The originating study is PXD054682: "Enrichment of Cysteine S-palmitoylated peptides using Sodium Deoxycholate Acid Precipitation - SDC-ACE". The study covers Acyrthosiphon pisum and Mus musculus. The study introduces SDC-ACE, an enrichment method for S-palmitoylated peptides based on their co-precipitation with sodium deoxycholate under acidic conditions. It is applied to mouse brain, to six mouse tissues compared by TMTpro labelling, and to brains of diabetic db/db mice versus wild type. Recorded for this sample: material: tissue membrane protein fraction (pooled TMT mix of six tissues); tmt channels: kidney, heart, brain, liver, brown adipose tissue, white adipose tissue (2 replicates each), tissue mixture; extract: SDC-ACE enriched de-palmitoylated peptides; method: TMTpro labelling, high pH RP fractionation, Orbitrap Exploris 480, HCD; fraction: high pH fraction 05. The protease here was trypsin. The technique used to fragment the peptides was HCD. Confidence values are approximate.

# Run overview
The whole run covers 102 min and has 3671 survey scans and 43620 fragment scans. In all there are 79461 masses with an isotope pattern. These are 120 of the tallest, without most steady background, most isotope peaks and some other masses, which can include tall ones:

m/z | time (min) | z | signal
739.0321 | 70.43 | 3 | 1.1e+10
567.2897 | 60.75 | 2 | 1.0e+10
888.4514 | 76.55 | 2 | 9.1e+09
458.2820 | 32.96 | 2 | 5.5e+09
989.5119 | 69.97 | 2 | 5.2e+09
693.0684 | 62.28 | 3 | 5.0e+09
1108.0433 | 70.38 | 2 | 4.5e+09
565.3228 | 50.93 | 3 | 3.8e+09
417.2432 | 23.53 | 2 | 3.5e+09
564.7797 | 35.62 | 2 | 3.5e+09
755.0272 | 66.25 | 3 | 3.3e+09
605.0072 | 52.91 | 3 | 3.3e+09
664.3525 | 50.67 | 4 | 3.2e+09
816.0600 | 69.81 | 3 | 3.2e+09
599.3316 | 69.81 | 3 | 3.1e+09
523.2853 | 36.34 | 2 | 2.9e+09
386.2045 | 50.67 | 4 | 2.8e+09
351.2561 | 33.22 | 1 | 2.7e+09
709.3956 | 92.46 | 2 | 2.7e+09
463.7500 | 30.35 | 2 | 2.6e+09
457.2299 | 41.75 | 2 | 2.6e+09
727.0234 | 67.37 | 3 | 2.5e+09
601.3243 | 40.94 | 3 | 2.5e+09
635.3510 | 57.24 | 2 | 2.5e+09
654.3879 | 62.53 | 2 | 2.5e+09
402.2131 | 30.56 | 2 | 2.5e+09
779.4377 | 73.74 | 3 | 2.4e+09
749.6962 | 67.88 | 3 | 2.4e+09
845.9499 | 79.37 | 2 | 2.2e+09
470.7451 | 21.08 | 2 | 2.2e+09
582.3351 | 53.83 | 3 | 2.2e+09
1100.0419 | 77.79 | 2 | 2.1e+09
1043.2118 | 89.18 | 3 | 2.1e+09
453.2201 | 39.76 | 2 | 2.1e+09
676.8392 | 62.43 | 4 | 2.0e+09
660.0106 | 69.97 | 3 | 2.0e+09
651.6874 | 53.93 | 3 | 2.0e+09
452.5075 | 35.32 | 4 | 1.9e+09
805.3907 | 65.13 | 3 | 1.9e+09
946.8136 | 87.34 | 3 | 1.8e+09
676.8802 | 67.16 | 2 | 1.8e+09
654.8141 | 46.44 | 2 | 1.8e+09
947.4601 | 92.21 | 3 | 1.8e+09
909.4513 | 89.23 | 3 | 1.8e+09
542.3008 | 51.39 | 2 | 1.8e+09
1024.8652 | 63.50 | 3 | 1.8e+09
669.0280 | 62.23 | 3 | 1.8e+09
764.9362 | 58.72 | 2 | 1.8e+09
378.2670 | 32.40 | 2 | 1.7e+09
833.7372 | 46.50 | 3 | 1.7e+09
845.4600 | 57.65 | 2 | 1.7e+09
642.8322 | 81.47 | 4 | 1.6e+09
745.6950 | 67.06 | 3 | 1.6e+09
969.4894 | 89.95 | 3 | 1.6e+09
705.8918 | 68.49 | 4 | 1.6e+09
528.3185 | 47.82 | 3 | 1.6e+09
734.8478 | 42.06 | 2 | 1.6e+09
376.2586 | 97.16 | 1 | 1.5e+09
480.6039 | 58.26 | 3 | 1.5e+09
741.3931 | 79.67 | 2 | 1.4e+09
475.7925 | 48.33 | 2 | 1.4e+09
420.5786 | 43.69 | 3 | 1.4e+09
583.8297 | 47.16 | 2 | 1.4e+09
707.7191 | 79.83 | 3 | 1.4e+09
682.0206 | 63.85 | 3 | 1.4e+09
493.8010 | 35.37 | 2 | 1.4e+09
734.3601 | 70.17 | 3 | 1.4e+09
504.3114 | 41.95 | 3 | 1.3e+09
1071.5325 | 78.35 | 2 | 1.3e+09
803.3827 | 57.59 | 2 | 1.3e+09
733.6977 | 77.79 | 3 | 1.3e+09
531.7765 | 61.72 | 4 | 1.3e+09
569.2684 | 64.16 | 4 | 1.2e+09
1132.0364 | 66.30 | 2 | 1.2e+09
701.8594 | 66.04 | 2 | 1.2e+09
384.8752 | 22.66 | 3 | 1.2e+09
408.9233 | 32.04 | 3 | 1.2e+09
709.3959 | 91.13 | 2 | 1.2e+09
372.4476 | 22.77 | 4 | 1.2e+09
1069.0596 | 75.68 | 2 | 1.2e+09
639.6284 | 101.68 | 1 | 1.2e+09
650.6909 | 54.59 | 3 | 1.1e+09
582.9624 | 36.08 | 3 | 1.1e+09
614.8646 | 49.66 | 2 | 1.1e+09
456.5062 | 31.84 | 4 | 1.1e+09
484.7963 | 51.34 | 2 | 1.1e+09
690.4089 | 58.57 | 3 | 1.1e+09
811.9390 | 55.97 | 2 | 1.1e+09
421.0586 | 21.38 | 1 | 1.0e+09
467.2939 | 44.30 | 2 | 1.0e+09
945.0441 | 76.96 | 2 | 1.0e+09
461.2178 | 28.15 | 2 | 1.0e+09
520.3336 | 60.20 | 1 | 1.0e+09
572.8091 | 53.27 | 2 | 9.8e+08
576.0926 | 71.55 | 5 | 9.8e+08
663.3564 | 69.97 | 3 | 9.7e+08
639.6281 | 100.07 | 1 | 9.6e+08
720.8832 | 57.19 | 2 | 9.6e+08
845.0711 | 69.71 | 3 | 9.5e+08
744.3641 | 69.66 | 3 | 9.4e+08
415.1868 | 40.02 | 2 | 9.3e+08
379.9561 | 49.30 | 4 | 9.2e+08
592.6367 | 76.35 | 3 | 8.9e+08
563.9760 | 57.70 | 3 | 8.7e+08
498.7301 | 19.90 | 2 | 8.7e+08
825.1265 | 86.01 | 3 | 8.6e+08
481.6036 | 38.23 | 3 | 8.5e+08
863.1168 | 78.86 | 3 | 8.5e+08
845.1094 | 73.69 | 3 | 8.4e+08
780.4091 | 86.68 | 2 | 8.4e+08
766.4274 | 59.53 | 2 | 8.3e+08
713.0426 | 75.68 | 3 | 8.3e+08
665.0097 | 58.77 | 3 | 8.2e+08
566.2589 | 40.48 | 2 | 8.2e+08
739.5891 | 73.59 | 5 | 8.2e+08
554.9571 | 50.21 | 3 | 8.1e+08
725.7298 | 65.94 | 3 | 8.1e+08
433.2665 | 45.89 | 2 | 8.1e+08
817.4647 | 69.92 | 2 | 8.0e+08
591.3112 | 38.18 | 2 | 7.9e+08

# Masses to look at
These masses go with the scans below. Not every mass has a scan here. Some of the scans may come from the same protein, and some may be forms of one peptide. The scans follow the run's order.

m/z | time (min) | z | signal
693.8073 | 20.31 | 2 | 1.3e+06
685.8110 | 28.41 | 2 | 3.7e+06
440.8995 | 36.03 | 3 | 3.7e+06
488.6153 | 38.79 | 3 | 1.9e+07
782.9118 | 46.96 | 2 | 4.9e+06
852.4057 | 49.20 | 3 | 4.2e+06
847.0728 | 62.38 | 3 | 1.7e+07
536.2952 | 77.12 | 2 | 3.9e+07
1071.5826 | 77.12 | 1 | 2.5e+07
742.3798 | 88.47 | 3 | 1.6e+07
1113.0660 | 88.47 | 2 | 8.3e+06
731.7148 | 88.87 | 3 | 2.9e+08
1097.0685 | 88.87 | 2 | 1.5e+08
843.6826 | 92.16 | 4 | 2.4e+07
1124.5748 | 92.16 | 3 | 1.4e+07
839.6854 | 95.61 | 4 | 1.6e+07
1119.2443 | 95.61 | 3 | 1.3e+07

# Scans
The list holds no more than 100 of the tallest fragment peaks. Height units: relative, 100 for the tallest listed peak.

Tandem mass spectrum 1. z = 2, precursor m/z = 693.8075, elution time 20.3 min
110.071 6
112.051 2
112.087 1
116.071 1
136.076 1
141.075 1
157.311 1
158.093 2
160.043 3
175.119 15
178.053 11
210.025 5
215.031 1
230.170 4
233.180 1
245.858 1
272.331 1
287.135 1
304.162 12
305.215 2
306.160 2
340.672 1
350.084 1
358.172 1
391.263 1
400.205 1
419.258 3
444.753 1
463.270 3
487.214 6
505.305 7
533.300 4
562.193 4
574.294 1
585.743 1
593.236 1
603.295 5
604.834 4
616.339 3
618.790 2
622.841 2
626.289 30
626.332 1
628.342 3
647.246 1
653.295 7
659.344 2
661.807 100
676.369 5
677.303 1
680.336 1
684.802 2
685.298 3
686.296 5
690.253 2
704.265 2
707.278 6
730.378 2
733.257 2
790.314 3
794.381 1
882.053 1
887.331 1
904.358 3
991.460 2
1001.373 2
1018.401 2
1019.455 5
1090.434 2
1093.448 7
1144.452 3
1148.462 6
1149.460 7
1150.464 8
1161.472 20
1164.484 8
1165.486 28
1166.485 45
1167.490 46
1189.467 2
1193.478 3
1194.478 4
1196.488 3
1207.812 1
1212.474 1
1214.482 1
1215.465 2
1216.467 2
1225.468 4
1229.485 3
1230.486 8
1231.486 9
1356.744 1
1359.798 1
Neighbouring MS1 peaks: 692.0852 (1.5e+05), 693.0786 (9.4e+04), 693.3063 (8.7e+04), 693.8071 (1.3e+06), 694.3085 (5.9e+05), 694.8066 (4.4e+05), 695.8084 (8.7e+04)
Match: [TMTpro]-NNM[Oxidation]NC[Carbamidomethyl]EER
P(correct): 90%
Source protein: Protein Njmu-R1 (Q9CYI0)
Peak annotations:
parent-CH4SO(2+): 661.807
y1: 175.119
y2: 304.162
a2: 505.305
y5: 707.278
b6-CH4SO: 1019.455
b2: 533.300
b7-H2O: 1194.478
b1: 419.258
y7-CH4SO: 904.358
parent-NH3(2+): 685.298
y6-CH4SO: 790.314
b3-CH4SO: 616.339
y1-NH3: 158.093
b4-CH4SO: 730.378
tag ion: 305.215
y5-NH3: 690.253
parent-H2O(2+): 684.802
a1: 391.263
y4: 593.236
b3: 680.336
b4: 794.381
Imm-R-NH3: 112.087
y2-NH3: 287.135

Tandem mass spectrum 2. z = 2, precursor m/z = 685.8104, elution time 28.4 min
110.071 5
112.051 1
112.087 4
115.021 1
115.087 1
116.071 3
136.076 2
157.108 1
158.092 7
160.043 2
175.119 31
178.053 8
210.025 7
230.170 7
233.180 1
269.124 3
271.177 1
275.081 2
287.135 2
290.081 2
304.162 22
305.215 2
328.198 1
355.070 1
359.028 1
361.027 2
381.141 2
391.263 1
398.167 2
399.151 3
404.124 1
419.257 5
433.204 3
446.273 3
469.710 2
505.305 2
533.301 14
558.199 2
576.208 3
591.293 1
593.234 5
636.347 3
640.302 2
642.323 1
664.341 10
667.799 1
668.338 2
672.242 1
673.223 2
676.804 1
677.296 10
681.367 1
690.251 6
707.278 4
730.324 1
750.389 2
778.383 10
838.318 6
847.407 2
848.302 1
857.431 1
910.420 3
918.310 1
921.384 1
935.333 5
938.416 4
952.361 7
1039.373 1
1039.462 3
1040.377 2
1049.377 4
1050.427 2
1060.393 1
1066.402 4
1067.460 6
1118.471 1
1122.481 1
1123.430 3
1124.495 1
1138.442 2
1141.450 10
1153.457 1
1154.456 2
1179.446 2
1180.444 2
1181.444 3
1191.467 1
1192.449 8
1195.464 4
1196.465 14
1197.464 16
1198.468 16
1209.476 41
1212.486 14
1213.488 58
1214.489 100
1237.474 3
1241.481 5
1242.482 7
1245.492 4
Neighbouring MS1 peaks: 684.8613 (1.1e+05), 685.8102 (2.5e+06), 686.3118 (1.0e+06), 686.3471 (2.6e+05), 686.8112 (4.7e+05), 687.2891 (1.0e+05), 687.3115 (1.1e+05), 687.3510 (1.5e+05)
Against scan 1, the neutral mass is about 15.99 Da lighter. The peaks in common include scan 1's b1, b2, y1, y2, y4 and y5. Shifted by that mass: scan 1's b3 to 664.341, b4 to 778.383.
Match: [TMTpro]-NNMNC[Carbamidomethyl]EER
P(correct): 99%
Source protein: Protein Njmu-R1 (Q9CYI0)
Peak annotations:
y1: 175.119
y2: 304.162
b2: 533.301
b4: 778.383
b3: 664.341
parent-NH3(2+): 677.296
y7: 952.361
y1-NH3: 158.092
y5-NH3: 690.251
y6: 838.318
b6: 1067.460
b1: 419.257
y4: 593.234
y7-NH3: 935.333
y5: 707.278
Imm-R-NH3: 112.087
b5: 938.416
y3: 433.204
y4-NH3: 576.208
a3: 636.347
a6: 1039.462
a5: 910.420
tag ion: 305.215
a2: 505.305
y2-NH3: 287.135
b6-NH3: 1050.427
a4: 750.389
internal NC[Carbamidomethyl]E: 404.124
parent-H2O(2+): 676.804
a1: 391.263
b5-NH3: 921.384
y1-H2O: 157.108

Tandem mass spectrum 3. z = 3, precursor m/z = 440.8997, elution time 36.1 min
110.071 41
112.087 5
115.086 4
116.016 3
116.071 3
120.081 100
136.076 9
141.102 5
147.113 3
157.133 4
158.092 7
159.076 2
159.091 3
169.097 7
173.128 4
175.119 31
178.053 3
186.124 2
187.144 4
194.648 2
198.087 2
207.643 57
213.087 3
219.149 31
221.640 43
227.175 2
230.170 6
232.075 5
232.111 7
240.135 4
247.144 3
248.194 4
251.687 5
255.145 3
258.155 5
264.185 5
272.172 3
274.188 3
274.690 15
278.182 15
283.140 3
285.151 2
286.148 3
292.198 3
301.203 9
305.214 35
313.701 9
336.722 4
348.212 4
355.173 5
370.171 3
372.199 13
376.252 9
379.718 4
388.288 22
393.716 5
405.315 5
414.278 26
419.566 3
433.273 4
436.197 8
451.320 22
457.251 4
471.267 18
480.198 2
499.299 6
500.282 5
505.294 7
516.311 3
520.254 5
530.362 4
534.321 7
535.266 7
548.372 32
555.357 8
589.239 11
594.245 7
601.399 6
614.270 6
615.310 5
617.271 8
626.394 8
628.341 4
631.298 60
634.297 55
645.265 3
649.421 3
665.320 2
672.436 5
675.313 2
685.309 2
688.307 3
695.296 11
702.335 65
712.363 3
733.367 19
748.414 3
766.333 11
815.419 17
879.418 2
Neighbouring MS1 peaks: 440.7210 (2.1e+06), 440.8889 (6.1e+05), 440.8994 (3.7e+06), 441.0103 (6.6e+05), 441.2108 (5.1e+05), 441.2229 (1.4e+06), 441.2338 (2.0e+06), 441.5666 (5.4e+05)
Match: [TMTpro]-HLAC[Carbamidomethyl]VNM[Oxidation]R
P(correct): 99%
Source protein: Probable imidazolonepropionase (Amdhd1, Q9DBA8)
Peak annotations:
y6-CH4SO: 702.335
y5-CH4SO: 631.298
b1(2+): 221.640
Imm-H: 110.071
tag ion: 305.214
y1: 175.119
a1: 414.278
y4-CH4SO: 471.267
y7-CH4SO: 815.419
b2(2+): 278.182
y3-CH4SO: 372.199
y6: 766.333
y5: 695.296
b3(2+): 313.701
b2: 555.357
y3: 436.197
b3: 626.394
y1-NH3: 158.092
y4: 535.266
y2-CH4SO: 258.155
Imm-R-NH3: 112.087
b4(2+): 393.716
parent-CH4SO(3+): 419.566
y7: 879.418

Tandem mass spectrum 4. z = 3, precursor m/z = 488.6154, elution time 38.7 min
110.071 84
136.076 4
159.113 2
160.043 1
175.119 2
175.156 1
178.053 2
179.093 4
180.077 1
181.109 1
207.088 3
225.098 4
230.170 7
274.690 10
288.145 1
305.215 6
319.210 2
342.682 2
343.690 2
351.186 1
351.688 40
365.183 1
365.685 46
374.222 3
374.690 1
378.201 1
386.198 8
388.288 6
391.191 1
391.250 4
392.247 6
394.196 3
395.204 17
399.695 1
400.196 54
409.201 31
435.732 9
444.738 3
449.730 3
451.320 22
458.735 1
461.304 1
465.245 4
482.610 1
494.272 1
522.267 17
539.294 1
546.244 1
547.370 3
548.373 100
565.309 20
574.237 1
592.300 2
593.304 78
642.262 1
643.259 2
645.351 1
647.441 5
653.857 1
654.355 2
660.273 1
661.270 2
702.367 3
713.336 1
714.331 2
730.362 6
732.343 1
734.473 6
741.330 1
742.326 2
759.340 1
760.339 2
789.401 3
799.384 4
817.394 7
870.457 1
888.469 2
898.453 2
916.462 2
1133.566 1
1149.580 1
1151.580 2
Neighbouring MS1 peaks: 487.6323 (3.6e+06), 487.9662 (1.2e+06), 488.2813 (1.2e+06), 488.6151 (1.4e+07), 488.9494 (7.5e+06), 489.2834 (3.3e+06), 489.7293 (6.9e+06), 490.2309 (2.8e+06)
Match: [TMTpro]-C[Carbamidomethyl]GAHSVPK[TMTpro]
P(correct): 99%
Source protein: Probable imidazolonepropionase (Amdhd1, Q9DBA8)
Peak annotations:
y2: 548.373
Imm-H: 110.071
b3: 593.304
b5-H2O(2+): 400.196
b4(2+): 365.685
b5(2+): 409.201
y1: 451.320
a3: 565.309
b2: 522.267
internal AHSV: 395.204
y2(2+): 274.690
b5: 817.394
tag ion: 305.215
b4: 730.362
y4: 734.473
y3: 647.441
internal HS: 225.098
b1: 465.245
b5-H2O: 799.384
internal HS-H2O: 207.088
b6-H2O(2+): 449.730
a4: 702.367
a5: 789.401
b6: 916.462
b6-H2O: 898.453
a6: 888.469
parent-H2O(3+): 482.610
b6(2+): 458.735
a2: 494.272

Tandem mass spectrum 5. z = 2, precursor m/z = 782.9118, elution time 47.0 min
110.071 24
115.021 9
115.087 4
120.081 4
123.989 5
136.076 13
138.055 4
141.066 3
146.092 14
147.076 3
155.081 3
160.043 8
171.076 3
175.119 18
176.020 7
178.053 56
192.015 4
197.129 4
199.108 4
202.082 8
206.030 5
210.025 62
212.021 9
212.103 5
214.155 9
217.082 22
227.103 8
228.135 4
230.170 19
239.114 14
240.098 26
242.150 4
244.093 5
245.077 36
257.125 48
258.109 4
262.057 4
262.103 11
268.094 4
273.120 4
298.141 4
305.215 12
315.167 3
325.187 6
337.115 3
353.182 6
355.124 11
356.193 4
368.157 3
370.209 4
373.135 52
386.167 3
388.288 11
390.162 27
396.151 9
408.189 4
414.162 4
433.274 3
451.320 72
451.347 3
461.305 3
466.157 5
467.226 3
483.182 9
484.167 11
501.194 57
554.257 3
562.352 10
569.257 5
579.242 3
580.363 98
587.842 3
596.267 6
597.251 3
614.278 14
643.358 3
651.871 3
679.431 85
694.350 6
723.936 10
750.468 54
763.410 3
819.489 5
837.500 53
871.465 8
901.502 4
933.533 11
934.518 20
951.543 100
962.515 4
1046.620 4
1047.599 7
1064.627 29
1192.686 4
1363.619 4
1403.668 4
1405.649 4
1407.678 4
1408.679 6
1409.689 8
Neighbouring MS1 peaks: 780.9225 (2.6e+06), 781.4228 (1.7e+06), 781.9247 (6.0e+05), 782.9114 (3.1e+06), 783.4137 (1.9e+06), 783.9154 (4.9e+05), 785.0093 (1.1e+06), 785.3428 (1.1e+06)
Match: DEQQINSAVEK[TMTpro]
P(correct): 99%
Source protein: Hydroxysteroid dehydrogenase-like protein 2 (Hsdl2, Q2TPA8)
Peak annotations:
y6: 951.543
y2: 580.363
y3: 679.431
y1: 451.320
b4: 501.194
y4: 750.468
y5: 837.500
b3: 373.135
internal QQ: 257.125
b2: 245.077
y7: 1064.627
internal EQ-H2O: 240.098
a2: 217.082
y6-NH3: 934.518
b5: 614.278
tag ion: 305.215
b3-H2O: 355.124
y6-H2O: 933.533
b4-NH3: 484.167
y2-H2O: 562.352
b4-H2O: 483.182
internal QI-CO: 214.155
internal NS: 202.082
y7-NH3: 1047.599
b5-H2O: 596.267
y5-H2O: 819.489
internal EQ: 258.109
internal NSA: 273.120
internal QQI: 370.209
internal IN: 228.135
y8: 1192.686
internal QI: 242.150
internal QIN: 356.193
y7-H2O: 1046.620
internal EQQ-H2O: 368.157
internal EQQ: 386.167
internal INS: 315.167
y9-H2O(2+): 651.871
y8-H2O(2+): 587.842
b5-NH3: 597.251

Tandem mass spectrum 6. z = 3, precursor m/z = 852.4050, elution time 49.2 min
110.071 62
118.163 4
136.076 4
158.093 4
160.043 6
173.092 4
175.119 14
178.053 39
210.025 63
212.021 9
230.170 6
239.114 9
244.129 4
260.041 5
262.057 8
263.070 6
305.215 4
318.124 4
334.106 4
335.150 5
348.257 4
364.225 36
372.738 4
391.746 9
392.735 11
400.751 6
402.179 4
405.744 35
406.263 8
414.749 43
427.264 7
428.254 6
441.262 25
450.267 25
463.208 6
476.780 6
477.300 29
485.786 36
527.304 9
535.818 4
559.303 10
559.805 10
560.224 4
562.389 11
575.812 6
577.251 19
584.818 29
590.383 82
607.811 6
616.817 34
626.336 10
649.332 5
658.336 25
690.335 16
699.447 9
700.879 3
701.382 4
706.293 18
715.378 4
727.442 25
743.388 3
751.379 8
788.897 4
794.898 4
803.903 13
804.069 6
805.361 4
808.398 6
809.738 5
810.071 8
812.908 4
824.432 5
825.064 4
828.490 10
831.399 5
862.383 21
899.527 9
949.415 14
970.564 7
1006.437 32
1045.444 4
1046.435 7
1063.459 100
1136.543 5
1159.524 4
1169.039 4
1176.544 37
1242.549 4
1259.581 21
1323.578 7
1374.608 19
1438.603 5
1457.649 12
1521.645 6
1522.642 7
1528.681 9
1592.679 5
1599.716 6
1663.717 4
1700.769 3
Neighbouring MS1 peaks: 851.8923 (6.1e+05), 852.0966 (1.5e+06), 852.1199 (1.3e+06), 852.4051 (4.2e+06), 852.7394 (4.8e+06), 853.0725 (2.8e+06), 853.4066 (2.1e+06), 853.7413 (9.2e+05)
Match: [TMTpro]-TAIHTAAM[Oxidation]DM[Oxidation]LGGSGVENQC[Carbamidomethyl]R
P(correct): 99%
Source protein: Hydroxysteroid dehydrogenase-like protein 2 (Hsdl2, Q2TPA8)
Peak annotations:
y10: 1063.459
b3: 590.383
Imm-H: 110.071
b5(2+): 414.749
y11: 1176.544
b4(2+): 364.225
b7(2+): 485.786
b5-H2O(2+): 405.744
b9(2+): 616.817
y9: 1006.437
b2: 477.300
b6-H2O(2+): 441.262
b4: 727.442
b6(2+): 450.267
y12-CH4SO: 1259.581
y7: 862.383
y13-CH4SO: 1374.608
y4: 577.251
y5: 706.293
b10(2+): 690.335
y8: 949.415
y1: 175.119
b13(2+): 803.903
a3: 562.389
b5: 828.490
b8(2+) iso1: 559.805
b8(2+): 559.303
a4: 699.447
b6: 899.527
internal HT: 239.114
b1: 406.263
y10-NH3: 1046.435
b7: 970.564
y14-CH4SO iso1: 1522.642
y12: 1323.578
internal M[Oxidation]D: 263.070
b7-H2O(2+): 476.780
b9-H2O(2+): 607.811
y3: 463.208
y14-CH4SO: 1521.645
y13: 1438.603
y15-CH4SO: 1592.679
y2: 335.150
y6: 805.361
b13-H2O(2+): 794.898
y16-CH4SO: 1663.717
y4-NH3: 560.224
y10-H2O: 1045.444
internal AM[Oxidation]D: 334.106
tag ion: 305.215
y11-NH3: 1159.524
y1-NH3: 158.093
y2-NH3: 318.124
internal TA: 173.092
internal TAA: 244.129

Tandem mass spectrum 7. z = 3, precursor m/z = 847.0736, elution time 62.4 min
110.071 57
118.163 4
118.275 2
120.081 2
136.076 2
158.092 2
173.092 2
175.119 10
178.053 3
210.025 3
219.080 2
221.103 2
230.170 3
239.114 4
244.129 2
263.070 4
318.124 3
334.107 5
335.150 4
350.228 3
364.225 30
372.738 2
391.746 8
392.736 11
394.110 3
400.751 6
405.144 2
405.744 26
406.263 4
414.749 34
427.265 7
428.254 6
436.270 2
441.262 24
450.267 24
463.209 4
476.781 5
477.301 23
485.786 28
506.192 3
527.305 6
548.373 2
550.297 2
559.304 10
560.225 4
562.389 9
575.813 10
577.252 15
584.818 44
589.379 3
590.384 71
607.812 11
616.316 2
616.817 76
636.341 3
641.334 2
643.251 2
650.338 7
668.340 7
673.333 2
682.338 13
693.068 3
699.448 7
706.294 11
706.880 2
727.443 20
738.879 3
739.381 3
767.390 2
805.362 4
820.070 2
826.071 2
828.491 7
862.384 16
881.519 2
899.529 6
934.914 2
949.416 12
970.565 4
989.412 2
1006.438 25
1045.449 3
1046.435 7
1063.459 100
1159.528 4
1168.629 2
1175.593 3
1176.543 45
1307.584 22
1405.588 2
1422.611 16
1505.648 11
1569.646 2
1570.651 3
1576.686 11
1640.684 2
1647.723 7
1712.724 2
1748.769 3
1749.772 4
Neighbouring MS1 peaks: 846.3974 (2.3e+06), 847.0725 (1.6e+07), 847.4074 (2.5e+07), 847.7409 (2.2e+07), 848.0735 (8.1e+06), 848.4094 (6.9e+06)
Relative to scan 6, the neutral mass is about 15.99 Da lighter. Recurring here: that scan's y4, y5, y6, y7, y8, y9, y10 and y11. Moved by the same mass, divided by the ion's charge: that scan's b10(2+) to 682.338, y12 to 1307.584, y13 to 1422.611.
Match: [TMTpro]-TAIHTAAM[Oxidation]DMLGGSGVENQC[Carbamidomethyl]R
P(correct): 99%
Source protein: Hydroxysteroid dehydrogenase-like protein 2 (Hsdl2, Q2TPA8)
Peak annotations:
y10: 1063.459
b9(2+): 616.817
b3: 590.384
Imm-H: 110.071
y11: 1176.543
b5(2+): 414.749
b4(2+): 364.225
b7(2+): 485.786
b5-H2O(2+): 405.744
y9: 1006.438
b6(2+): 450.267
b6-H2O(2+): 441.262
b2: 477.301
y12: 1307.584
b4: 727.443
y13: 1422.611
y7: 862.384
y4: 577.252
b10(2+): 682.338
y8: 949.416
y5: 706.294
y15-CH4SO: 1576.686
y14-CH4SO: 1505.648
b9-H2O(2+): 607.812
b8(2+): 559.304
y1: 175.119
a3: 562.389
y16-CH4SO: 1647.723
a4: 699.448
b5: 828.491
y10-NH3: 1046.435
b6: 899.529
b7-H2O(2+): 476.781
internal AM[Oxidation]D: 334.107
y2: 335.150
b7: 970.565
y4-NH3: 560.225
b1: 406.263
y6: 805.362
internal HT: 239.114
internal M[Oxidation]D: 263.070
y3: 463.209
y17-CH4SO iso1: 1749.772
b11(2+) iso1: 739.381
y10-H2O: 1045.449
y17-CH4SO: 1748.769
b11(2+): 738.879
y2-NH3: 318.124
internal M[Oxidation]DM: 394.110
y14 iso1: 1570.651
b10-H2O(2+): 673.333
internal TA: 173.092
y14: 1569.646
y15: 1640.684
internal HT-H2O: 221.103
b8-H2O(2+): 550.297
b6-H2O: 881.519
b12(2+): 767.390
y1-NH3: 158.092
y13-NH3: 1405.588
internal AM[Oxidation]: 219.080
y9-NH3: 989.412
internal TAA: 244.129
internal AAM[Oxidation]D: 405.144
b9-CH4SO: 1168.629

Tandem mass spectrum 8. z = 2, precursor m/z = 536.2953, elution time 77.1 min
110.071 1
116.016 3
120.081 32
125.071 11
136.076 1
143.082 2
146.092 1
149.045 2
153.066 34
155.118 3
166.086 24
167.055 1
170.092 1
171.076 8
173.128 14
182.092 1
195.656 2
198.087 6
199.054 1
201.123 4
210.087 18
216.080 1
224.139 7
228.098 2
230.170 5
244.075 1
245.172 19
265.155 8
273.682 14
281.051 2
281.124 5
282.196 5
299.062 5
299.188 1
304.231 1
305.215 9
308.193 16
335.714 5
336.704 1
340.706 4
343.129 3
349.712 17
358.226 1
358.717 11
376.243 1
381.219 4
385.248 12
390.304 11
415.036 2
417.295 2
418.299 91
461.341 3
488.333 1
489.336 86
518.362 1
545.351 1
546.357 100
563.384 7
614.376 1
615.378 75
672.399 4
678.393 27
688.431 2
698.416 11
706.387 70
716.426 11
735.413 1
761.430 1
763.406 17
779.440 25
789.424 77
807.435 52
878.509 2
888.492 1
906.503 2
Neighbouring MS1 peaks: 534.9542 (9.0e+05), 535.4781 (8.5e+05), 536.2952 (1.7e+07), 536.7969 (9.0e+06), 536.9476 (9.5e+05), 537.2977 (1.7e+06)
Match: [TMTpro]-LAGC[Carbamidomethyl]TVF
P(correct): 98%
Source protein: Hydroxysteroid dehydrogenase-like protein 2 (Hsdl2, Q2TPA8)
Peak annotations:
b3: 546.357
b1: 418.299
b2: 489.336
b5-H2O: 789.424
b4: 706.387
b5: 807.435
Imm-F: 120.081
a4: 678.393
a5: 779.440
y1: 166.086
internal TV-CO: 173.128
a1: 390.304
tag ion: 305.215
y2: 265.155
internal TV: 201.123
a2: 461.341
a6: 878.509
b6: 906.503
a3: 518.362
b6-H2O: 888.492

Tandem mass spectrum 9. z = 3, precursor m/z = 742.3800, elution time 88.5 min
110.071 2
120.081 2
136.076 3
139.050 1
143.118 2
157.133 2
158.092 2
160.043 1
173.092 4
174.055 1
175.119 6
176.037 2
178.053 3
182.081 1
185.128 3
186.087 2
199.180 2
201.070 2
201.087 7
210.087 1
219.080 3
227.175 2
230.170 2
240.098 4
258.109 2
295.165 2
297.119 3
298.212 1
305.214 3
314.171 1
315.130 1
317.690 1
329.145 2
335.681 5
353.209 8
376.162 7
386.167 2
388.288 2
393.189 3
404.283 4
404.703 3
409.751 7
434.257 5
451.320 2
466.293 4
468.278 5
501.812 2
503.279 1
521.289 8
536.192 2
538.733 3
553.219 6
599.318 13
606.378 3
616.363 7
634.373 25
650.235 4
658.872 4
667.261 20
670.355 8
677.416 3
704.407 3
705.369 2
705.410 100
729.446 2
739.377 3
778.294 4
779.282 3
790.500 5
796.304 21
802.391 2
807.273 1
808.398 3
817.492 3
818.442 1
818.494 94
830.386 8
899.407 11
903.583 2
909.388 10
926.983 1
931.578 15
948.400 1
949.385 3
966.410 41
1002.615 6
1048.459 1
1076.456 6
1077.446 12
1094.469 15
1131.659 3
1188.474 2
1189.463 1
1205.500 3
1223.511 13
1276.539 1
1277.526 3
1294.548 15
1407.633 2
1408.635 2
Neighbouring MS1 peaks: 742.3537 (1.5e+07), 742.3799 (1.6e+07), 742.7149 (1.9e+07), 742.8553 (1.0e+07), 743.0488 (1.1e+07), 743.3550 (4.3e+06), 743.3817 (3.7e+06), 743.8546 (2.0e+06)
Match: [TMTpro]-ESLALIAEQGLENC[Carbamidomethyl]W[Dioxidation]R
P(correct): 90%
Source protein: Alanine--glyoxylate aminotransferase (Agxt, O35423)
Peak annotations:
b4: 705.410
b5: 818.494
y7: 966.410
b3: 634.373
y5: 796.304
y4: 667.261
y10: 1294.548
b6: 931.578
y8: 1094.469
y9: 1223.511
y8-NH3: 1077.446
y6: 909.388
b2: 521.289
y2-NH3: 376.162
internal AE: 201.087
b3-H2O: 616.363
b7: 1002.615
y3: 553.219
y1: 175.119
y8-H2O: 1076.456
a5: 790.500
b1: 434.257
y4-NH3: 650.235
internal AE-CO: 173.092
y5-H2O: 778.294
internal EQ-H2O: 240.098
internal LA: 185.128
y9-H2O: 1205.500
a4: 677.416
y7-NH3: 949.385
b8: 1131.659
a3: 606.378
y10-NH3: 1277.526
y5-NH3: 779.282
internal EQG-H2O: 297.119
y8-H2O(2+): 538.733
y2: 393.189
tag ion: 305.214
internal LA-CO: 157.133
y11 iso1: 1408.635
y3-NH3: 536.192
y11: 1407.633
internal QG: 186.087
y1-NH3: 158.092
internal LI-CO: 199.180
internal LI: 227.175
internal AEQ: 329.145
internal EQ: 258.109
internal AEQG: 386.167
a6: 903.583
y7-H2O: 948.400
internal IAE: 314.171
b2-H2O: 503.279
y10-H2O: 1276.539
internal LAL: 298.212
internal EQG: 315.130

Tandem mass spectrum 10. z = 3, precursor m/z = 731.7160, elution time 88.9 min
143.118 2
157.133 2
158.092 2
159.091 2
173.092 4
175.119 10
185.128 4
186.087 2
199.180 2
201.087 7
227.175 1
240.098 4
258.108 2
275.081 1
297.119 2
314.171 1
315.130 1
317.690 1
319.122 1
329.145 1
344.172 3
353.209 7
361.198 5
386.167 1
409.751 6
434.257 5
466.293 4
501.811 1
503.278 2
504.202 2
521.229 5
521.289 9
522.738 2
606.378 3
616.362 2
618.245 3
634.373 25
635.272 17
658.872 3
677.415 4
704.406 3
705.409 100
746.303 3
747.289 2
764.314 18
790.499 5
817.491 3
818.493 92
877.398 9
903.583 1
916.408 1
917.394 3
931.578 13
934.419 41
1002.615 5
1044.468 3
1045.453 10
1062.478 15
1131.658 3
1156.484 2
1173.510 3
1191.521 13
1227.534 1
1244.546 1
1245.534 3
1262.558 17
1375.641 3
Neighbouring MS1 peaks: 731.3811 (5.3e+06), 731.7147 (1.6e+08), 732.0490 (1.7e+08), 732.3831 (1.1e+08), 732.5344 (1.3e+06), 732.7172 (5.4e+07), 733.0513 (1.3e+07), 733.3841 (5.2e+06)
Relative to scan 9, the neutral mass is about 31.99 Da lighter. Recurring here: that scan's b2, b3, b4, b5, b6, b7, b8 and y1. Shifted by that mass: scan 9's y2 to 361.198, y3 to 521.229, y4 to 635.272, y5 to 764.314, y6 to 877.398.
Match: [TMTpro]-ESLALIAEQGLENC[Carbamidomethyl]WR
P(correct): 99%
Source protein: Alanine--glyoxylate aminotransferase (Agxt, O35423)
Peak annotations:
b4: 705.409
b5: 818.493
y7: 934.419
b3: 634.373
y5: 764.314
y4: 635.272
y10: 1262.558
y8: 1062.478
y9: 1191.521
b6: 931.578
y8-NH3: 1045.453
y1: 175.119
y6: 877.398
b2: 521.289
internal AE: 201.087
b7: 1002.615
y3: 521.229
b1: 434.257
y2: 361.198
a5: 790.499
internal EQ-H2O: 240.098
internal AE-CO: 173.092
a4: 677.415
internal LA: 185.128
y10-NH3: 1245.534
a3: 606.378
y4-NH3: 618.245
y9-H2O: 1173.510
b8: 1131.658
y11: 1375.641
y7-NH3: 917.394
y5-H2O: 746.303
y2-NH3: 344.172
y8-H2O: 1044.468
b3-H2O: 616.362
internal LA-CO: 157.133
y8-H2O(2+): 522.738
y5-NH3: 747.289
internal EQG-H2O: 297.119
y1-NH3: 158.092
y3-NH3: 504.202
internal QG: 186.087
internal LI-CO: 199.180
internal EQ: 258.108
b2-H2O: 503.278
Imm-W: 159.091
internal AEQG: 386.167
internal AEQ: 329.145
internal NC[Carbamidomethyl]: 275.081
internal IAE: 314.171
internal LI: 227.175
a6: 903.583
y10-H2O: 1244.546
internal EQG: 315.130
y7-H2O: 916.408

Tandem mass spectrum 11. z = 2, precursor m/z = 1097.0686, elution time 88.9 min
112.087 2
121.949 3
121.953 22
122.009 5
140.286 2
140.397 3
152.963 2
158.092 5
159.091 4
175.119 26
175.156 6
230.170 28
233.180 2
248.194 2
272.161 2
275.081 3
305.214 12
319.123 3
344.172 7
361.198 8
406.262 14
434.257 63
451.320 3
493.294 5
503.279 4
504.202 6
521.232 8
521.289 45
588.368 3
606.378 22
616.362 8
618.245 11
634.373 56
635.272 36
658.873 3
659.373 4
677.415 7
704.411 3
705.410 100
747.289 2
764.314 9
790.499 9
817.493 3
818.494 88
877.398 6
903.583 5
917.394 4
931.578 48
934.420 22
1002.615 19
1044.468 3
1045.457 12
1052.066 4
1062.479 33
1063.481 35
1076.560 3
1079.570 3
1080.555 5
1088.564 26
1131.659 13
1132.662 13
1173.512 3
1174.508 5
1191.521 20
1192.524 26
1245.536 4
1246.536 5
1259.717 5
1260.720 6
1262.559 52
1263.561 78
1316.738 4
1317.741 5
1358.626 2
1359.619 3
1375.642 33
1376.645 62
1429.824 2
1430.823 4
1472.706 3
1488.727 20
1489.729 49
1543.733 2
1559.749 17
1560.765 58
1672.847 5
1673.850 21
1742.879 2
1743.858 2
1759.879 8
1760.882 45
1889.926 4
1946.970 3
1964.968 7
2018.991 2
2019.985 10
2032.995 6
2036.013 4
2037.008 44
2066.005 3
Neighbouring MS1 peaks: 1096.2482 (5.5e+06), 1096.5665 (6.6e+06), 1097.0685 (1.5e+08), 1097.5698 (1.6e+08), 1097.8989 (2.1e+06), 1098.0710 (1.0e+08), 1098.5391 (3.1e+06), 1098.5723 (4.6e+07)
The same neutral mass as scan 10, at another charge and at about the same time. Recurring here: scan 10's y4, y5, y6, y7, y8, y9, y10 and y11.
Match: [TMTpro]-ESLALIAEQGLENC[Carbamidomethyl]WR
P(correct): 99%
Source protein: Alanine--glyoxylate aminotransferase (Agxt, O35423)
Peak annotations:
b4: 705.410
b5: 818.494
y10 iso1: 1263.561
b1: 434.257
b3: 634.373
y10: 1262.559
b6: 931.578
b2: 521.289
y4: 635.272
y8 iso1: 1063.481
y11: 1375.642
y8: 1062.479
y1: 175.119
y9 iso1: 1192.524
parent-NH3(2+): 1088.564
a3: 606.378
y7: 934.420
y9: 1191.521
y12: 1488.727
b7: 1002.615
a1: 406.262
b8 iso1: 1132.662
b8: 1131.659
y8-NH3: 1045.457
tag ion: 305.214
y4-NH3: 618.245
y5: 764.314
a5: 790.499
b3-H2O: 616.362
y2: 361.198
y3: 521.232
y15: 1759.879
y2-NH3: 344.172
a4: 677.415
b9 iso1: 1260.720
y3-NH3: 504.202
y6: 877.398
b10 iso1: 1317.741
a2: 493.294
y14: 1672.847
y10-NH3 iso1: 1246.536
b9: 1259.717
y1-NH3: 158.092
a6: 903.583
b11 iso1: 1430.823
Imm-W: 159.091
b2-H2O: 503.279
b10: 1316.738
y10-NH3: 1245.536
y7-NH3: 917.394
internal NC[Carbamidomethyl]: 275.081
y11-NH3 iso1: 1359.619
y8-H2O: 1044.468
y9-H2O: 1173.512
y5-NH3: 747.289
b11: 1429.824
Imm-R-NH3: 112.087
y11-NH3: 1358.626
internal SLA: 272.161

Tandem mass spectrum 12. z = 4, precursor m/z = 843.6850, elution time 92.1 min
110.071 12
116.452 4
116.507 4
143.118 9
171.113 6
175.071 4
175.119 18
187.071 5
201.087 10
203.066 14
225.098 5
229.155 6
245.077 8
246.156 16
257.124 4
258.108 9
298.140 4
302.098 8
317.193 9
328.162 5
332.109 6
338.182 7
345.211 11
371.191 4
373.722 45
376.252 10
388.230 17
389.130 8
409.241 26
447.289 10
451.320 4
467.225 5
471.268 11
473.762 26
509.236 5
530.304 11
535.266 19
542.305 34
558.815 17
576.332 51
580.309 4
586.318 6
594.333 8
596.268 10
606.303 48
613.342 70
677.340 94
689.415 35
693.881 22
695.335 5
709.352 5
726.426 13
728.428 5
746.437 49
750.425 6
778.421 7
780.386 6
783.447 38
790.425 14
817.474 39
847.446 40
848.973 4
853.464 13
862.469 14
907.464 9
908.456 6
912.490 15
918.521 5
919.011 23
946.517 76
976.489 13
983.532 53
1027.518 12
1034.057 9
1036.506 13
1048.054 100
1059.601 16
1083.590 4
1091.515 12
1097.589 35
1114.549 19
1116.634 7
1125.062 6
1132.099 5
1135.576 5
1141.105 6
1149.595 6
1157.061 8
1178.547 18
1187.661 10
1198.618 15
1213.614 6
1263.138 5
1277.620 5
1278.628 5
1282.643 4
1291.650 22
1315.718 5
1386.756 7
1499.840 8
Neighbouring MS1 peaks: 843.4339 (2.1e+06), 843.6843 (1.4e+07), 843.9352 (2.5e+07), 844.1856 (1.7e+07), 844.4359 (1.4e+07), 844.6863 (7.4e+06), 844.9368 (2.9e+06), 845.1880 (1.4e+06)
Match: [TMTpro]-AAELGAELGAQAISHLEEVSDEGIAAM[Oxidation]AAAR
P(correct): 99%
Source protein: Probable imidazolonepropionase (Amdhd1, Q9DBA8)
Peak annotations:
b18(2+): 1048.054
y7: 677.340
b7: 946.517
y7-CH4SO: 613.342
b17(2+): 983.532
b3: 576.332
b5: 746.437
y6: 606.303
y9: 847.446
b6: 817.474
y9-CH4SO: 783.447
b19(2+): 1097.589
b4: 689.415
y6-CH4SO: 542.305
b16(2+): 919.011
b23(2+): 1291.650
y12-CH4SO: 1114.549
y5: 535.266
y1: 175.119
y12: 1178.547
y4: 388.230
b8: 1059.601
y2: 246.156
b21(2+): 1198.618
y10-CH4SO: 912.490
y8: 790.425
b15(2+): 862.469
internal SD: 203.066
y10: 976.489
b15-H2O(2+): 853.464
y8-CH4SO: 726.426
y11-CH4SO: 1027.518
Imm-H: 110.071
y11: 1091.515
y5-CH4SO: 471.268
b10: 1187.661
internal AE: 201.087
b2: 447.289
b1: 376.252
internal GAE: 258.108
y3: 317.193
internal LG-CO: 143.118
internal DEG: 302.098
internal SDEG: 389.130
b13: 1499.840
y23(2+): 1157.061
internal DE: 245.077
b12: 1386.756
internal ISH: 338.182
b20(2+): 1141.105
y23-CH4SO(2+): 1125.062
internal SDE: 332.109
y24(2+): 1213.614
internal LG: 171.113
b20-H2O(2+): 1132.099
internal GAQA: 328.162
internal EG: 187.071
internal SHLE: 467.225
b22(2+): 1263.138
internal SH: 225.098
b11: 1315.718
y13 iso1: 1278.628
a7: 918.521
y13: 1277.620
b5-H2O: 728.428
internal HLEE: 509.236
internal SD-CO: 175.071
b23-H2O(2+): 1282.643
internal GAQ: 257.124
internal AELG: 371.191

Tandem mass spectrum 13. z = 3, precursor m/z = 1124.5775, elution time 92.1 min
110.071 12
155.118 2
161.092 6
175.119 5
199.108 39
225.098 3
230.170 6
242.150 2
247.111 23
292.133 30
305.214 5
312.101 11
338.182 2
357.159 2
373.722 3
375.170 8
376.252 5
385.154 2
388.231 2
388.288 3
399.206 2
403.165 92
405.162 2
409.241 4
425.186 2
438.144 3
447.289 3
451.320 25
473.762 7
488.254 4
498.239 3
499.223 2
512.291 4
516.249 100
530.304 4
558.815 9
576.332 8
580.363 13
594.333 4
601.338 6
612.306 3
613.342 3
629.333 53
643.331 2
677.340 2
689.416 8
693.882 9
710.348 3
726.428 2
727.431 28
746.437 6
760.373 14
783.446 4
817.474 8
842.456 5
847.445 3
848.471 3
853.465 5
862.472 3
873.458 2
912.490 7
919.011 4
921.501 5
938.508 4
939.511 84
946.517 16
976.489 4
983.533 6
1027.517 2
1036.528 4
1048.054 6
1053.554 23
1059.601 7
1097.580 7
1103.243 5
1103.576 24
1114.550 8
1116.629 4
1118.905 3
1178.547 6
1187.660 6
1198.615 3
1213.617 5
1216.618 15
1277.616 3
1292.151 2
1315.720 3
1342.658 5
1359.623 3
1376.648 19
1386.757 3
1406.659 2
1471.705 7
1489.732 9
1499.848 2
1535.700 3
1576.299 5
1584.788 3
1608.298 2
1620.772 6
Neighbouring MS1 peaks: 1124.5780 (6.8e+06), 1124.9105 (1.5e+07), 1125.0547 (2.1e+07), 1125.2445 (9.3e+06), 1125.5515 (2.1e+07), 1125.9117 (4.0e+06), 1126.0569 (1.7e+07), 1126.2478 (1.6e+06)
Same neutral mass as scan 12, at another charge and at about the same time. The peaks in common include that scan's b21(2+), y1, y4, y7, y9, y10, y12 and y13.
Match: [TMTpro]-AAELGAELGAQAISHLEEVSDEGIAAM[Oxidation]AAAR
P(correct): 99%
Source protein: Probable imidazolonepropionase (Amdhd1, Q9DBA8)
Peak annotations:
b7: 946.517
Imm-H: 110.071
y30-H2O(2+): 1489.732
y12-CH4SO: 1114.550
b3: 576.332
b6: 817.474
b4: 689.416
b8: 1059.601
y10-CH4SO: 912.490
b19(2+): 1097.580
y15-CH4SO: 1471.705
b10: 1187.660
b5: 746.437
b18(2+): 1048.054
b17(2+): 983.533
y12: 1178.547
b1: 376.252
b15-H2O(2+): 853.465
y13-CH4SO: 1213.617
parent-CH4SO(3+): 1103.243
tag ion: 305.214
y14-CH4SO: 1342.658
y1: 175.119
b9: 1116.629
b16(2+): 919.011
y10: 976.489
y9-CH4SO: 783.446
b12: 1386.757
b15(2+): 862.472
b11: 1315.720
b2: 447.289
y9: 847.445
y15: 1535.700
y13: 1277.616
y7-CH4SO: 613.342
b21(2+): 1198.615
parent-NH3(3+): 1118.905
y16-CH4SO: 1584.788
y7: 677.340
y11-CH4SO: 1027.517
y14: 1406.659
y8-CH4SO: 726.428
b13: 1499.848
y4: 388.231

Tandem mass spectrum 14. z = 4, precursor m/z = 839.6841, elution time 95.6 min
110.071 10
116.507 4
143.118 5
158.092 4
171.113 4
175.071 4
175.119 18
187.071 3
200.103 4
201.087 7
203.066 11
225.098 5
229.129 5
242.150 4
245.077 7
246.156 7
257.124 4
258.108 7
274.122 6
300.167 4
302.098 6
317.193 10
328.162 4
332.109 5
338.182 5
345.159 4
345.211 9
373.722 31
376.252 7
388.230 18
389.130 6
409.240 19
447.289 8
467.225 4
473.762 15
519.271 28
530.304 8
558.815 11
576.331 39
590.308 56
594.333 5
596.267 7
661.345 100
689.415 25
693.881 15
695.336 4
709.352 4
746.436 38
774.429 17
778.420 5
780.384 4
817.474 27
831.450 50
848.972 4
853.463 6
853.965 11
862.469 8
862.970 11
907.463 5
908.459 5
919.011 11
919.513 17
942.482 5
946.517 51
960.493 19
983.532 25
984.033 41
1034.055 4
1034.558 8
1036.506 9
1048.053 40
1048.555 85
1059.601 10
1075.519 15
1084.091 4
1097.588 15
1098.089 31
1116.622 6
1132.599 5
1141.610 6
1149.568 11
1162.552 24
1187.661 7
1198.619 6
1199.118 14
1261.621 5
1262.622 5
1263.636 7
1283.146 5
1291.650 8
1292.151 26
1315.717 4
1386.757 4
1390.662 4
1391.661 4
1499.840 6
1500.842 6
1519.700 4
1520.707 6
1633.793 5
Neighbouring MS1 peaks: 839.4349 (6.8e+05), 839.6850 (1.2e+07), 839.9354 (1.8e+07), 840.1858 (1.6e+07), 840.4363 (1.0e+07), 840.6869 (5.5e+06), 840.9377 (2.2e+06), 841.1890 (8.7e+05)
Relative to scan 13, this peptide measures about 16.00 Da lighter. Recurring here: that scan's b15(2+), b16(2+), b17(2+), b18(2+), b19(2+), b21(2+), y1 and y4. Moved by the same mass: that scan's y7 to 661.345, y9 to 831.450, y10 to 960.493, y12 to 1162.552, y13 to 1261.621.
Match: [TMTpro]-AAELGAELGAQAISHLEEVSDEGIAAMAAAR
P(correct): 99%
Source protein: Probable imidazolonepropionase (Amdhd1, Q9DBA8)
Peak annotations:
y7: 661.345
b18(2+) iso1: 1048.555
y6: 590.308
b7: 946.517
y9: 831.450
b17(2+) iso1: 984.033
b18(2+): 1048.053
b3: 576.331
b5: 746.436
b19(2+) iso1: 1098.089
y5: 519.271
b6: 817.474
b17(2+): 983.532
b4: 689.415
y12: 1162.552
y10: 960.493
y1: 175.119
y4: 388.230
y8: 774.429
b16(2+) iso1: 919.513
y11: 1075.519
b19(2+): 1097.588
b21(2+) iso1: 1199.118
b15-H2O(2+) iso1: 853.965
internal SD: 203.066
b16(2+): 919.011
b15(2+) iso1: 862.970
b8: 1059.601
Imm-H: 110.071
y3: 317.193
b23(2+): 1291.650
b15(2+): 862.469
b2: 447.289
y13 iso2: 1263.636
b1: 376.252
y2: 246.156
internal AE: 201.087
internal DE: 245.077
b10: 1187.661
internal GAE: 258.108
b15-H2O(2+): 853.463
internal SDEG: 389.130
y15 iso1: 1520.707
b13 iso1: 1500.842
b21(2+): 1198.619
b13: 1499.840
internal DEG: 302.098
b9: 1116.622
internal AAM: 274.122
b20-NH3(2+): 1132.599
internal ISH: 338.182
y13 iso1: 1262.622
y13: 1261.621
internal LG-CO: 143.118
b23-NH3(2+): 1283.146
internal SH: 225.098
y2-NH3: 229.129
y10-H2O: 942.482
internal SDE: 332.109
internal GAQA: 328.162
internal LG: 171.113
y15: 1519.700
internal AAMA: 345.159
b12: 1386.757
b11: 1315.717
y14 iso1: 1391.661
y1-NH3: 158.092
y3-NH3: 300.167
internal GAQ: 257.124
internal LGA: 242.150
y14: 1390.662
internal AQ: 200.103
internal SD-CO: 175.071
internal SHLE: 467.225
internal EG: 187.071

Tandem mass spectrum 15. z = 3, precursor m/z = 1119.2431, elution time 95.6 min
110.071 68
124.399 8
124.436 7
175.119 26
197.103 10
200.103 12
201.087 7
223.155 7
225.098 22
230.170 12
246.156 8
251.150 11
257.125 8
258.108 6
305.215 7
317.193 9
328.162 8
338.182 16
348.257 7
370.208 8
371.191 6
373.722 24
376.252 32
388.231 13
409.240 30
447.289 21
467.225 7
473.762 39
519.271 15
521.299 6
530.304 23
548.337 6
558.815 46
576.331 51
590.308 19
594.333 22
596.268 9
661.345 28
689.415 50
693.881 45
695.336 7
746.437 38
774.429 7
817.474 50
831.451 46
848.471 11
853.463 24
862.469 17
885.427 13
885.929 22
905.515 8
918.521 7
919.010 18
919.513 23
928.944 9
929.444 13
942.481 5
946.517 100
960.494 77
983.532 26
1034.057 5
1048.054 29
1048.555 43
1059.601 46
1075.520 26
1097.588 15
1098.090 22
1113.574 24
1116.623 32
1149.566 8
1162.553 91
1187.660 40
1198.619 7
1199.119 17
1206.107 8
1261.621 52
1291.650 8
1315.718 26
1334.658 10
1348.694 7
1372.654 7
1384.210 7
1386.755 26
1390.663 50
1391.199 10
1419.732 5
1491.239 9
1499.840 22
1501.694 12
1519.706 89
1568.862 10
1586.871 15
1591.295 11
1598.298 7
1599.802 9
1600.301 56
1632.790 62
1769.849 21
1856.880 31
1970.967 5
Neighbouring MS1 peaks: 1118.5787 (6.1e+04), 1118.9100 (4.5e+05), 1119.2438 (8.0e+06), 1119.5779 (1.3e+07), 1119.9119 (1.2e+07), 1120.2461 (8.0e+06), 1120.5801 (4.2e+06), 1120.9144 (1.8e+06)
Same neutral mass as scan 14, at another charge and at about the same time. Shared peaks include scan 14's y8, y9, y10, y11, y12, y13, y14 and y15.
Match: [TMTpro]-AAELGAELGAQAISHLEEVSDEGIAAMAAAR
P(correct): 99%
Source protein: Probable imidazolonepropionase (Amdhd1, Q9DBA8)
Peak annotations:
b7: 946.517
y12: 1162.553
y15: 1519.706
y10: 960.494
Imm-H: 110.071
y16: 1632.790
y13: 1261.621
b3: 576.331
y14: 1390.663
b6: 817.474
b4: 689.415
b8: 1059.601
y9: 831.451
b18(2+) iso1: 1048.555
b10: 1187.660
b5: 746.437
b1: 376.252
b9: 1116.623
y18: 1856.880
b18(2+): 1048.054
y7: 661.345
y1: 175.119
b12: 1386.755
y11: 1075.520
b17(2+): 983.532
b11: 1315.718
parent-NH3(3+): 1113.574
b15-H2O(2+): 853.463
b16(2+) iso1: 919.513
b19(2+) iso1: 1098.090
y17(2+) iso1: 885.929
internal SH: 225.098
b13: 1499.840
y17: 1769.849
b2: 447.289
y6: 590.308
b16(2+): 919.010
b21(2+) iso1: 1199.119
b15(2+): 862.469
internal ISH: 338.182
y5: 519.271
b14: 1586.871
b19(2+): 1097.588
y17(2+): 885.427
y4: 388.231
y18(2+) iso1: 929.444
y15-H2O: 1501.694
internal AQ: 200.103
b30(2+): 1591.295
internal HL: 251.150
b14-H2O: 1568.862
internal SH-CO: 197.103
y18(2+): 928.944
y3: 317.193
internal GAQ: 257.125
b23(2+): 1291.650
internal LGAQ: 370.208
internal GAQA: 328.162
y2: 246.156
internal HL-CO: 223.155
internal SHLE: 467.225
y8: 774.429
a1: 348.257
b21(2+): 1198.619
y14-H2O: 1372.654
tag ion: 305.215
internal AE: 201.087
a7: 918.521
a3: 548.337
internal GAE: 258.108
internal AELG: 371.191
y10-H2O: 942.481

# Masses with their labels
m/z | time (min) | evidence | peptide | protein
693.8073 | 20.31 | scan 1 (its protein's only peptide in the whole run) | [TMTpro]-NNM[Oxidation]NC[Carbamidomethyl]EER | Protein Njmu-R1 (Q9CYI0) (rests on one peptide)
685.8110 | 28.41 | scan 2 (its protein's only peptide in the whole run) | [TMTpro]-NNMNC[Carbamidomethyl]EER | Protein Njmu-R1 (Q9CYI0) (rests on one peptide)
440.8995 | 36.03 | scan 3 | [TMTpro]-HLAC[Carbamidomethyl]VNM[Oxidation]R | Amdhd1
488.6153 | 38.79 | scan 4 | [TMTpro]-C[Carbamidomethyl]GAHSVPK[TMTpro] | Amdhd1
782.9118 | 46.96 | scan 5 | DEQQINSAVEK[TMTpro] | Hsdl2
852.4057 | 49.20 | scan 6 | [TMTpro]-TAIHTAAM[Oxidation]DM[Oxidation]LGGSGVENQC[Carbamidomethyl]R | Hsdl2
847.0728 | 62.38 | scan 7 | [TMTpro]-TAIHTAAM[Oxidation]DMLGGSGVENQC[Carbamidomethyl]R | Hsdl2
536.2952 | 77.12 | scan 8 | [TMTpro]-LAGC[Carbamidomethyl]TVF | Hsdl2
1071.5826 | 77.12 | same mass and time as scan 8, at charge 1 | [TMTpro]-LAGC[Carbamidomethyl]TVF | Hsdl2
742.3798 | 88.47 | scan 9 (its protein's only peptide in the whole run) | [TMTpro]-ESLALIAEQGLENC[Carbamidomethyl]W[Dioxidation]R | Agxt (rests on one peptide)
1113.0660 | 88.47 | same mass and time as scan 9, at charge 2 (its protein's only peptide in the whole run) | [TMTpro]-ESLALIAEQGLENC[Carbamidomethyl]W[Dioxidation]R | Agxt (rests on one peptide)
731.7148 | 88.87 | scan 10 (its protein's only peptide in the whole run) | [TMTpro]-ESLALIAEQGLENC[Carbamidomethyl]WR | Agxt (rests on one peptide)
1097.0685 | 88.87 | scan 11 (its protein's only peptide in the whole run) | [TMTpro]-ESLALIAEQGLENC[Carbamidomethyl]WR | Agxt (rests on one peptide)
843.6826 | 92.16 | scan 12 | [TMTpro]-AAELGAELGAQAISHLEEVSDEGIAAM[Oxidation]AAAR | Amdhd1
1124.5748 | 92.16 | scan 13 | [TMTpro]-AAELGAELGAQAISHLEEVSDEGIAAM[Oxidation]AAAR | Amdhd1
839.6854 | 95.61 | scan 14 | [TMTpro]-AAELGAELGAQAISHLEEVSDEGIAAMAAAR | Amdhd1
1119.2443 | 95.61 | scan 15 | [TMTpro]-AAELGAELGAQAISHLEEVSDEGIAAMAAAR | Amdhd1

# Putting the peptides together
- Scans 3, 4, 12, 13, 14 and 15: 3 peptides of Probable imidazolonepropionase (Amdhd1, Q9DBA8). These scans cover residues 189-196, 269-299 and 349-356 of its 426 residues.
- Scans 5, 6, 7 and 8: 3 peptides of Hydroxysteroid dehydrogenase-like protein 2 (Hsdl2, Q2TPA8). These scans cover residues 8-14, 77-87 and 199-219 of its 490 residues.